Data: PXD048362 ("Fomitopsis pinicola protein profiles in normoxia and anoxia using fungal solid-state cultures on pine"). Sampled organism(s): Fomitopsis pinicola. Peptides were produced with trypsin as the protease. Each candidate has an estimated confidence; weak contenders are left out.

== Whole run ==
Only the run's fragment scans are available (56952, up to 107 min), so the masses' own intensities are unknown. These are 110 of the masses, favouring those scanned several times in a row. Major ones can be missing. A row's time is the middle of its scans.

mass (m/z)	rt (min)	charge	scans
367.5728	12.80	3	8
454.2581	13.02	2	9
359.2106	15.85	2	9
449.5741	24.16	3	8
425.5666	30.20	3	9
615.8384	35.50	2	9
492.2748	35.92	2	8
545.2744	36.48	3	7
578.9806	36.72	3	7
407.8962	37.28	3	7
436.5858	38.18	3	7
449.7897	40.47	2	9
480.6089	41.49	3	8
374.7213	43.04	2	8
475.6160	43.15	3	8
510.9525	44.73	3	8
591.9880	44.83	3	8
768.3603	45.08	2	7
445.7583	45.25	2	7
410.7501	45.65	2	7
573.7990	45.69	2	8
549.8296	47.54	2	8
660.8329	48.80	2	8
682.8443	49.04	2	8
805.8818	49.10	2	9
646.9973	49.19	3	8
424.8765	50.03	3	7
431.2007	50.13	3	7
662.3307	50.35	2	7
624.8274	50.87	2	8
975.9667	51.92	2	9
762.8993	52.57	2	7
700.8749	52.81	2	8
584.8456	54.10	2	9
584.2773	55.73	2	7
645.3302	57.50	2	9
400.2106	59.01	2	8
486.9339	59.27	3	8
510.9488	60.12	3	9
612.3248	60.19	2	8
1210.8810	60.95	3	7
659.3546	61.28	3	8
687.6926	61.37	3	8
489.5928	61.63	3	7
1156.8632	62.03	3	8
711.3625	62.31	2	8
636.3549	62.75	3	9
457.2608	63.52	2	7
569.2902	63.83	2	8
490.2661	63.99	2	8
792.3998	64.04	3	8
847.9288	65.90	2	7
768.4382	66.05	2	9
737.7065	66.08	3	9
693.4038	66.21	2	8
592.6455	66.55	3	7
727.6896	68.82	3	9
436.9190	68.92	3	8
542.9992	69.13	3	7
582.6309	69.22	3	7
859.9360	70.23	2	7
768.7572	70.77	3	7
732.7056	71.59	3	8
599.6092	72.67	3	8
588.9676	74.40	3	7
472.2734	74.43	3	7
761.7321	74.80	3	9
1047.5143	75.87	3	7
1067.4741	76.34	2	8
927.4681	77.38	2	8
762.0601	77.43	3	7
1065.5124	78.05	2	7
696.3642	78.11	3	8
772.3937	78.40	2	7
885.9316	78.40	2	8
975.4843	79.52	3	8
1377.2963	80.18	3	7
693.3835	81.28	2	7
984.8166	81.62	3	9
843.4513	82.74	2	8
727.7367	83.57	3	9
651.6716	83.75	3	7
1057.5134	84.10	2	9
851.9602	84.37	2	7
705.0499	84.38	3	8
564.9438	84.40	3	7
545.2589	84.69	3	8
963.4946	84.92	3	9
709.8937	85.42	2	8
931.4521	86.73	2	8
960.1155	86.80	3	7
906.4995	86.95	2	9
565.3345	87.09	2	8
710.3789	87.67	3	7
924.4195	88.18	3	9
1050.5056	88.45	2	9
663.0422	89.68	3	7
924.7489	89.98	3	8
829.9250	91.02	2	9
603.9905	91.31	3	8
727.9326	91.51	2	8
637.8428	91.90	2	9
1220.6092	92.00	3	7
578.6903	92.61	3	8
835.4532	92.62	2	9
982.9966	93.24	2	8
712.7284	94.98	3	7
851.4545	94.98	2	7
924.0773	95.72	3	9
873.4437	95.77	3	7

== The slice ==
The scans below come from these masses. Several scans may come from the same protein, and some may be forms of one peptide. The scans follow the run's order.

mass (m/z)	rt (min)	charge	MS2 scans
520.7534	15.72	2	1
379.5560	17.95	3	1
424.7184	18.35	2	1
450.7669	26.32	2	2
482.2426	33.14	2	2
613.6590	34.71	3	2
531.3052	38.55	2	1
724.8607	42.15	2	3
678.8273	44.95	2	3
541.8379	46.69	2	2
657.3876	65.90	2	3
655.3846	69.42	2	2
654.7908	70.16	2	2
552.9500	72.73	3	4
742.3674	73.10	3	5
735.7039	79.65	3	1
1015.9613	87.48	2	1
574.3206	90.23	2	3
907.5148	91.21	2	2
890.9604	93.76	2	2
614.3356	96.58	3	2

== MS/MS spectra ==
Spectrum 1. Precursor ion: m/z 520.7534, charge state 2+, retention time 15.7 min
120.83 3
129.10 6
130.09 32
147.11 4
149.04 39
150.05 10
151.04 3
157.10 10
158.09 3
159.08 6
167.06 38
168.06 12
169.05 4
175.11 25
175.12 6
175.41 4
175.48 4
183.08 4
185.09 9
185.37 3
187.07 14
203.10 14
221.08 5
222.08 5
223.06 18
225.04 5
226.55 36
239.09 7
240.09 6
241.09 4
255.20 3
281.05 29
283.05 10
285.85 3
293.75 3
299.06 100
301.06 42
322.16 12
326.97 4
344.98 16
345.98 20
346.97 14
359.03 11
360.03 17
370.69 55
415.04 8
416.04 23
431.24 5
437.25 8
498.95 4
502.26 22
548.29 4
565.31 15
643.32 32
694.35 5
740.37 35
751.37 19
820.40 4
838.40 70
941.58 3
Ranking: {"TTSGEQYVR": 0.99}
Explained peaks:
437.25: y3
565.31: y4
694.35: y5
751.37: y6
838.40: y7
203.10: b2
158.09: y1-NH3
548.29: y4-NH3
820.40: y7-H2O
185.09: b2-H2O
175.11: a2

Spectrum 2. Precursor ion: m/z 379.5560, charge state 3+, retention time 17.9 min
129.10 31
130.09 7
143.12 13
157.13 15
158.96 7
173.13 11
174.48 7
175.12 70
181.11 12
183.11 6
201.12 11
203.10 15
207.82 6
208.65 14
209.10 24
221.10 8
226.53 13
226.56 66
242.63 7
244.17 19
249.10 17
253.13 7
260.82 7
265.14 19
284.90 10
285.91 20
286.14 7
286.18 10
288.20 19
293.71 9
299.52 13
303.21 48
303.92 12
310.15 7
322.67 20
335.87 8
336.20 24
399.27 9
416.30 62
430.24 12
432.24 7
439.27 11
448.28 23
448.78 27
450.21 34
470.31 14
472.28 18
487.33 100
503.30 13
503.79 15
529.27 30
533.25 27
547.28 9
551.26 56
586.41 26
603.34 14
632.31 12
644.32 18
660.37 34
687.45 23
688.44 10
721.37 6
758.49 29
Ranking: {"[Acetyl]-AQHATVALKR": 0.99}
Explained peaks:
175.12: y1
303.21: y2
416.30: y3
208.65: y3^2
487.33: y4
244.17: y4^2
586.41: y5
293.71: y5^2
687.45: y6
758.49: y7
448.28: y8^2
450.21: b4
551.26: b5
721.37: b7
286.18: y2-NH3
399.27: y3-NH3
470.31: y4-NH3
439.27: y8-H2O^2
503.30: y9-H2O^2
503.79: y9-NH3^2
533.25: b5-H2O
632.31: b6-H2O
173.13: internal TV-CO
181.11: internal HA-CO
183.11: internal TV-H2O
201.12: internal TV
209.10: internal HA
310.15: internal HAT

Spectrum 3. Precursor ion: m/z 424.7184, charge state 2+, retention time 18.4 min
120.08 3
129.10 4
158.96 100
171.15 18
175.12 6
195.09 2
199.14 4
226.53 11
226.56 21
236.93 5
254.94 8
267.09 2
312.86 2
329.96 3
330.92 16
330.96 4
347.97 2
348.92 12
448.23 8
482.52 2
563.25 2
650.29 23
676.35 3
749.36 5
Ranking: {"VVSDLC[Carbamidomethyl]R": 0.90}
Explained peaks:
175.12: y1
448.23: y3
650.29: y5
749.36: y6
199.14: b2
171.15: a2

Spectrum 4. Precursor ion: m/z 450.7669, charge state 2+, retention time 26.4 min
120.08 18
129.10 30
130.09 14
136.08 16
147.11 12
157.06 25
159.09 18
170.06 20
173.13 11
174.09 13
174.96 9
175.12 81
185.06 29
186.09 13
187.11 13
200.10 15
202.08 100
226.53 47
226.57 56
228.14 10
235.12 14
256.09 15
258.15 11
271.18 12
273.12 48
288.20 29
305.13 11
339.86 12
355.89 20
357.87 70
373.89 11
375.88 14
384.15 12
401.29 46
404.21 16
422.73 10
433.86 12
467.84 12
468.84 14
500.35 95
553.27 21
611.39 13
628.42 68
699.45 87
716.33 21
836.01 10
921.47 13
Ranking: {"SNAQVLLR": 0.99}
Explained peaks:
175.12: y1
288.20: y2
401.29: y3
500.35: y4
628.42: y5
699.45: y6
202.08: b2
273.12: b3
271.18: y2-NH3
611.39: y5-NH3
185.06: b2-NH3
256.09: b3-NH3
384.15: b4-NH3
174.09: a2
186.09: internal NA
200.10: internal AQ

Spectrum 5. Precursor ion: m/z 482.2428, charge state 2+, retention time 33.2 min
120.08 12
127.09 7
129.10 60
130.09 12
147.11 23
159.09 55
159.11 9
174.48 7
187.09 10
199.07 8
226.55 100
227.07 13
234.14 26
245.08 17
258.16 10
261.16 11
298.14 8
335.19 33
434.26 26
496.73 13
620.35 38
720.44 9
Ranking: {"EDVWVTSK": 0.99}
Explained peaks:
147.11: y1
234.14: y2
335.19: y3
434.26: y4
620.35: y5
245.08: b2
129.10: y1-H2O
130.09: y1-NH3
227.07: b2-H2O
159.09: immonium W

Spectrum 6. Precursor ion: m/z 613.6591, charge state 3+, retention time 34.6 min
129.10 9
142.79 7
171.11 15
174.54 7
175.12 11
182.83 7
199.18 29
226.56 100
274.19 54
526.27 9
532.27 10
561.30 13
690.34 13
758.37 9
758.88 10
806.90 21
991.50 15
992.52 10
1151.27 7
Ranking: {"LIPTGTQHTSIETADVR": 0.90}
Explained peaks:
175.12: y1
274.19: y2
561.30: y5
690.34: y6
991.50: y9
758.37: y14^2
806.90: y15^2
199.18: a2
758.88: y14^2 13C

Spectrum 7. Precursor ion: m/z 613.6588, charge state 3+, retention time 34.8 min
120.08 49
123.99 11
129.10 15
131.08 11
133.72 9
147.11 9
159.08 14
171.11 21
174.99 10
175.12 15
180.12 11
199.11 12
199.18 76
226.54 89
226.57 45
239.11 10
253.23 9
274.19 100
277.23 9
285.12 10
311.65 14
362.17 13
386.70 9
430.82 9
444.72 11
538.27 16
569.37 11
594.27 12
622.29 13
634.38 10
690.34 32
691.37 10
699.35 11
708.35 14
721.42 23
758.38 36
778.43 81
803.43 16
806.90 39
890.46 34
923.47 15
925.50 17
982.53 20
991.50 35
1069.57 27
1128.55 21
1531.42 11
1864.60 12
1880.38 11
Same precursor as scan 6 and at about the same time. The peaks in common include scan 6's y1, y2, y6, y9, y14^2 and y15^2.
Ranking: {"LIPTGTQHTSIETADVR": 0.99}
Explained peaks:
175.12: y1
274.19: y2
690.34: y6
803.43: y7
890.46: y8
991.50: y9
1128.55: y10
758.38: y14^2
806.90: y15^2
538.27: y15^3
699.35: y13-NH3^2
199.18: a2
622.29: internal PTGTQH

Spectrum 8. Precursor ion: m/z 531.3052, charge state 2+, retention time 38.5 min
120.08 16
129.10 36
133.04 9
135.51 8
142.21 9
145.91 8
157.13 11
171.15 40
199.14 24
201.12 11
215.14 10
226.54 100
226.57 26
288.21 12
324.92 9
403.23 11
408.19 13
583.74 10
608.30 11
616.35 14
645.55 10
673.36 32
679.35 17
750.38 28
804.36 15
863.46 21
Ranking: {"VVLAASIC[Carbamidomethyl]TK": 0.99}
Explained peaks:
408.19: y3
608.30: y5
679.35: y6
750.38: y7
863.46: y8
199.14: b2
129.10: y1-H2O
171.15: a2
133.04: immonium C(cam)

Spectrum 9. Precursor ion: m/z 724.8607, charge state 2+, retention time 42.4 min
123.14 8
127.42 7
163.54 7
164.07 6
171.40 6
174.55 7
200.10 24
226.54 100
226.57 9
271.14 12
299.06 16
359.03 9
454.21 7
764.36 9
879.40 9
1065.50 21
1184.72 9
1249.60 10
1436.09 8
Ranking: no confident match

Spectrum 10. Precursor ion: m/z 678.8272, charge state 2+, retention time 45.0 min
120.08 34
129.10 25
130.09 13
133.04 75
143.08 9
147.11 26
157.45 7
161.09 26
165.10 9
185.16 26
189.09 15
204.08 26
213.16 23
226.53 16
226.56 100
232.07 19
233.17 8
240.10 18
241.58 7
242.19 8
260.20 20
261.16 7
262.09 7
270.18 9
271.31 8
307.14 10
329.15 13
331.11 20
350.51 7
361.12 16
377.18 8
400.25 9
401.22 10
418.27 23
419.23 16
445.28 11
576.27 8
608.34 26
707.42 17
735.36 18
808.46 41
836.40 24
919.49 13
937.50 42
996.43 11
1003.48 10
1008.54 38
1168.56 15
Ranking: {"STC[Carbamidomethyl]AETVYNAIK": 0.99}
Explained peaks:
147.11: y1
260.20: y2
445.28: y4
608.34: y5
707.42: y6
808.46: y7
937.50: y8
1008.54: y9
1168.56: y10
189.09: b2
129.10: y1-H2O
130.09: y1-NH3
242.19: y2-H2O
919.49: y8-H2O
576.27: y10-NH3^2
331.11: b3-H2O
161.09: a2
361.12: internal C[Carbamidomethyl]AE
377.18: internal VYN
133.04: immonium C(cam)

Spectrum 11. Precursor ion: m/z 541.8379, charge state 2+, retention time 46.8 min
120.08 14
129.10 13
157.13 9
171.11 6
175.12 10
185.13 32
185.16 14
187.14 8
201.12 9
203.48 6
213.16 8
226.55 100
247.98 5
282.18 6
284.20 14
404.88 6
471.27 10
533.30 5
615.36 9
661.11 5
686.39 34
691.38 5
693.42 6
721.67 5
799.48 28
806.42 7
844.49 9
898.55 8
Ranking: {"LAVIAQGIAAR": 0.99}
Explained peaks:
175.12: y1
615.36: y6
799.48: y8
898.55: y9
185.13: b2
284.20: b3
157.13: a2

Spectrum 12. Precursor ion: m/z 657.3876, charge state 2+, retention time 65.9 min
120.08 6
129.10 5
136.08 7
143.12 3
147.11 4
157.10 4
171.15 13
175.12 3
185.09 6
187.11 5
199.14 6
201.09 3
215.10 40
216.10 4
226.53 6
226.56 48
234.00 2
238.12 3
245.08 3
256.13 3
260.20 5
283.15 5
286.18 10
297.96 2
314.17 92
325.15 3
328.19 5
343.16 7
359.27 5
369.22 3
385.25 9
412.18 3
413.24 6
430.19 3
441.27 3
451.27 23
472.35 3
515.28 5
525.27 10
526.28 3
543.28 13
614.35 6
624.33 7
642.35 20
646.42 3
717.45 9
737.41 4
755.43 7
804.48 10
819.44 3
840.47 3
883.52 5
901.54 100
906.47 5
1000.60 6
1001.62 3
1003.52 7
Ranking: {"VDVVPSASSLVIK": 0.99}
Explained peaks:
147.11: y1
260.20: y2
359.27: y3
472.35: y4
646.42: y6
717.45: y7
804.48: y8
901.54: y9
451.27: y9^2
1000.60: y10
215.10: b2
314.17: b3
413.24: b4
129.10: y1-H2O
883.52: y9-H2O
187.11: a2
286.18: a3
385.25: a4
157.10: internal PS-CO
171.15: internal VV-CO
185.09: internal PS
199.14: internal VV
238.12: internal PSA-H2O
256.13: internal PSA
343.16: internal PSAS
430.19: internal PSASS
543.28: internal PSASSL

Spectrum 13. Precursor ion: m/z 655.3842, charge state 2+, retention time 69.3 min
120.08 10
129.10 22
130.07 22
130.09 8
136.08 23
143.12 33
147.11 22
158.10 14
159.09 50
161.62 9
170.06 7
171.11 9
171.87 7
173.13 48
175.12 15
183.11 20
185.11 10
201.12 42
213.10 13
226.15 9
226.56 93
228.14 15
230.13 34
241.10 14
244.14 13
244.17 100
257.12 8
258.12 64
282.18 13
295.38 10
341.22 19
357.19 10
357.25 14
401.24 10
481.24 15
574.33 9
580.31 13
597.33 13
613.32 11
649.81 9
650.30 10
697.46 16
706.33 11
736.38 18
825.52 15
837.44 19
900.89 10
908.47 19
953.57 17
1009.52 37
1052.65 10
Ranking: {"WAVQQGLAVIPK": 0.99}
Explained peaks:
147.11: y1
244.17: y2
357.25: y3
697.46: y7
825.52: y8
953.57: y9
1052.65: y10
258.12: b2
357.19: b3
613.32: b5
129.10: y1-H2O
130.09: y1-NH3
226.15: y2-H2O
837.44: b8-NH3
230.13: a2
341.22: internal GLAV
159.09: immonium W

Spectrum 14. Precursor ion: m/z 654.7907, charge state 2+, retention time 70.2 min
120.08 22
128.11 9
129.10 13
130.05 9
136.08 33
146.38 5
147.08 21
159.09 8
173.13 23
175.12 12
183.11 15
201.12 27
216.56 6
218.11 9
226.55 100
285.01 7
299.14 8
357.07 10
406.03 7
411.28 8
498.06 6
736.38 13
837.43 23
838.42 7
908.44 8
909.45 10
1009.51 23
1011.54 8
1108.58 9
Ranking: no peptide assigned

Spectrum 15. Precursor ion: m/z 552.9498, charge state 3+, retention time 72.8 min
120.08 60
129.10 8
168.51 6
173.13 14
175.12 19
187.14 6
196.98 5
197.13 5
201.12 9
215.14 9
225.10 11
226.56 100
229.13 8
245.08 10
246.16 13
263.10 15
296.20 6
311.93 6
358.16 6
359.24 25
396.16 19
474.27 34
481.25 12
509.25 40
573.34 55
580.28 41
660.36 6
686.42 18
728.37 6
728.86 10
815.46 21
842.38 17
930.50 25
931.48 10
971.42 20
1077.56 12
Ranking: {"HSGNIAFDEIVDIAR": 0.99}
Explained peaks:
175.12: y1
246.16: y2
359.24: y3
474.27: y4
573.34: y5
686.42: y6
815.46: y7
930.50: y8
1077.56: y9
225.10: b2
396.16: b4
509.25: b5
580.28: b6
842.38: b8
971.42: b9
481.25: a5
245.08: internal DE
263.10: internal FD
358.16: internal DEI
120.08: immonium F

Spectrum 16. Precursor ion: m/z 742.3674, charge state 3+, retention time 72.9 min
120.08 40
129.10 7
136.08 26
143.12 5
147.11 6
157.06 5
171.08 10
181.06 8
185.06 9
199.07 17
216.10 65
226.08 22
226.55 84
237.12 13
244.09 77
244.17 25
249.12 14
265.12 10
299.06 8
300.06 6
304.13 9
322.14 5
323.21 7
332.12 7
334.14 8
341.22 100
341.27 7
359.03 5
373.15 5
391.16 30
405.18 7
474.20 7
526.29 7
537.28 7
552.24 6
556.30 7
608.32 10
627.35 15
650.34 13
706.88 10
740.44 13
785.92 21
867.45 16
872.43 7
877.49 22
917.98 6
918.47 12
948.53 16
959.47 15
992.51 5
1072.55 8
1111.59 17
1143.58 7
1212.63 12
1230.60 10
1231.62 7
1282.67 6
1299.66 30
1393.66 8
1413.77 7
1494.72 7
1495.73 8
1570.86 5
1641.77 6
Ranking: {"VRPTEFDKPAASTC[Carbamidomethyl]ATTSASK": 0.35, "something else": 0.65}
Explained peaks:
147.11: y1
1495.73: y15
1212.63: b11
1299.66: b12
650.34: b12^2
129.10: y1-H2O
120.08: b2-NH3^2
1282.67: b12-NH3

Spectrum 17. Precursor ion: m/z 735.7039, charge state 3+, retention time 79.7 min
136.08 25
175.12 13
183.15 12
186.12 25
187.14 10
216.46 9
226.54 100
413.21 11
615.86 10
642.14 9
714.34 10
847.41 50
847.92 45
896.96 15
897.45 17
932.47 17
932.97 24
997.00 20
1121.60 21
Ranking: {"NVQAVPISLEELEREYC[Carbamidomethyl]R": 0.60, "something else": 0.40}
Explained peaks:
175.12: y1
847.41: y13^2
896.96: y14^2
932.47: y15^2
413.21: b4
186.12: a2
136.08: immonium Y
932.97: y15^2 13C

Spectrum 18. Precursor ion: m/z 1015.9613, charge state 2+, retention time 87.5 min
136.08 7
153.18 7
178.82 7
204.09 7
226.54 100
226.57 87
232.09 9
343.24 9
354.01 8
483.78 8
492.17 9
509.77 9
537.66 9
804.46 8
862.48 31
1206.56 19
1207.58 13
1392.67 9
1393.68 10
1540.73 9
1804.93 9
Ranking: {"SGSMEFSVGGDDPGAFFPVK": 0.90}
Explained peaks:
343.24: y3
862.48: y8
1206.56: y12
1392.67: y14
232.09: b3
492.17: b5
1393.68: y14 13C

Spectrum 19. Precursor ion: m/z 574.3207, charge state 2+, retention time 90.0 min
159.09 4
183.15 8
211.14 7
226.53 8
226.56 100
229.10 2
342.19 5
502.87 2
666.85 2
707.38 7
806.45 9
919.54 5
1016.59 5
Ranking: {"MPLVGFGLWK": 0.90}
Explained peaks:
707.38: y6
806.45: y7
919.54: y8
1016.59: y9
229.10: b2
342.19: b3
159.09: immonium W

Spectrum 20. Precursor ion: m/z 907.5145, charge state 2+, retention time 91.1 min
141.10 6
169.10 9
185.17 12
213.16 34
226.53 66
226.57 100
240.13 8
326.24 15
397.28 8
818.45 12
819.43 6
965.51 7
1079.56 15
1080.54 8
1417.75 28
Ranking: {"IVLAPAAVNFGPELQFK": 0.90}
Explained peaks:
818.45: y7
965.51: y8
1079.56: y9
1417.75: y13
213.16: b2
326.24: b3
397.28: b4
185.17: a2
240.13: internal APA

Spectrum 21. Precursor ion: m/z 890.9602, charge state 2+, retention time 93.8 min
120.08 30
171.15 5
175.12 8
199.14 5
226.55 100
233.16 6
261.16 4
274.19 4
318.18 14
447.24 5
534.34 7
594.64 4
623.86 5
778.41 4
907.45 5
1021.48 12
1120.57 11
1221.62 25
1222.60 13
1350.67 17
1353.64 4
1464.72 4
Ranking: {"LGFLETVNEEDIFVR": 0.99}
Explained peaks:
175.12: y1
274.19: y2
534.34: y4
778.41: y6
907.45: y7
1021.48: y8
1120.57: y9
1221.62: y10
1350.67: y11
318.18: b3
233.16: internal FL-CO
261.16: internal FL
120.08: immonium F

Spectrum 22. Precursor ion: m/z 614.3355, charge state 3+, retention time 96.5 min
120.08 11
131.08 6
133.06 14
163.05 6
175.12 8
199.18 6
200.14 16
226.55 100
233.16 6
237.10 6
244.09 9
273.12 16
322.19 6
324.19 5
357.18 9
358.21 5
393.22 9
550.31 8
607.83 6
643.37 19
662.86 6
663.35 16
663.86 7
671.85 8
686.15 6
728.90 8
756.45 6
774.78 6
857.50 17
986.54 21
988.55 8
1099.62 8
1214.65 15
Ranking: {"ASNILQDIETLHLFAR": 0.99}
Explained peaks:
175.12: y1
393.22: y3
643.37: y5
322.19: y5^2
756.45: y6
857.50: y7
986.54: y8
1099.62: y9
550.31: y9^2
1214.65: y10
607.83: y10^2
671.85: y11^2
273.12: b3
662.86: y11-H2O^2
663.35: y11-NH3^2
131.08: a2
244.09: internal QD
357.18: internal LQD
120.08: immonium F

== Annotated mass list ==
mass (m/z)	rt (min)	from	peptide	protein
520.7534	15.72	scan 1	TTSGEQYVR	Phosphoglycerate mutase-like protein (S8E9J0)
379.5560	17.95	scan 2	[Acetyl]-AQHATVALKR	NADP-dependent oxidoreductase domain-containing protein (S8FJB3)
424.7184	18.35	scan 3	VVSDLC[Carbamidomethyl]R	Coatomer subunit delta (S8EEF8)
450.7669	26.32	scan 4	SNAQVLLR	NADP-dependent oxidoreductase domain-containing protein (S8FJB3)
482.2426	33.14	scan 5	EDVWVTSK	NADP-dependent oxidoreductase domain-containing protein (S8FJB3)
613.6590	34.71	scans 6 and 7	LIPTGTQHTSIETADVR	Coatomer subunit delta (S8EEF8)
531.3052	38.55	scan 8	VVLAASIC[Carbamidomethyl]TK	Coatomer subunit delta (S8EEF8)
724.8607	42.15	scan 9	unlabelled	-
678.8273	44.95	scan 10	STC[Carbamidomethyl]AETVYNAIK	NADP-dependent oxidoreductase domain-containing protein (S8FJB3)
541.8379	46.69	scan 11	LAVIAQGIAAR	Aminoglycoside phosphotransferase domain-containing protein (S8FPW2)
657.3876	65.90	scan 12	VDVVPSASSLVIK	60S ribosomal protein L12 (A0A165RLF8)
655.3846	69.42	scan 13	WAVQQGLAVIPK	NADP-dependent oxidoreductase domain-containing protein (S8FJB3)
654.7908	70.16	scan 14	unlabelled	-
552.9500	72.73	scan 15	HSGNIAFDEIVDIAR	60S ribosomal protein L12 (A0A165RLF8)
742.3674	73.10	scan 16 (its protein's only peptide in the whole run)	VRPTEFDKPAASTC[Carbamidomethyl]ATTSASK (only a guess)	E2 ubiquitin-conjugating enzyme (A0A165M1B3), if the peptide is right (rests on one peptide)
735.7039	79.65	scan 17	NVQAVPISLEELEREYC[Carbamidomethyl]R (uncertain)	Aminoglycoside phosphotransferase domain-containing protein (S8FPW2), if the peptide is right
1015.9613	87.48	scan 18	SGSMEFSVGGDDPGAFFPVK	Coatomer subunit delta (S8EEF8)
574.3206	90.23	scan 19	MPLVGFGLWK	NADP-dependent oxidoreductase domain-containing protein (S8FJB3)
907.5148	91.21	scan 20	IVLAPAAVNFGPELQFK	Coatomer subunit delta (S8EEF8)
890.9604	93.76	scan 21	LGFLETVNEEDIFVR	Phosphoglycerate mutase-like protein (S8E9J0)
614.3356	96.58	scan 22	ASNILQDIETLHLFAR	Coatomer subunit delta (S8EEF8)

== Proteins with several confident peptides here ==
- Scans 1 and 21: 2 peptides of Phosphoglycerate mutase-like protein (FOMPIDRAFT_1030641, S8E9J0, Fomitopsis schrenkii). These scans cover residues 173-187 and 402-410 of its 448 residues.
- Scans 2, 4, 5, 10, 13 and 19: 6 peptides of NADP-dependent oxidoreductase domain-containing protein (FOMPIDRAFT_1023202, S8FJB3, Fomitopsis schrenkii). These scans cover residues 2-11, 16-25, 29-40, 74-81 and 252-271 of its 320 residues.
- Scans 3, 6, 7, 8, 18, 20 and 22: 6 peptides of Coatomer subunit delta (FOMPIDRAFT_1142261, S8EEF8, Fomitopsis schrenkii). These scans cover residues 2-11, 39-55, 73-95, 332-348 and 471-490 of its 532 residues.
- Scans 12 and 15: 2 peptides of 60S ribosomal protein L12 (DAEQUDRAFT_707641, A0A165RLF8, Daedalea quercina). These scans cover residues 71-83 and 100-114 of its 165 residues.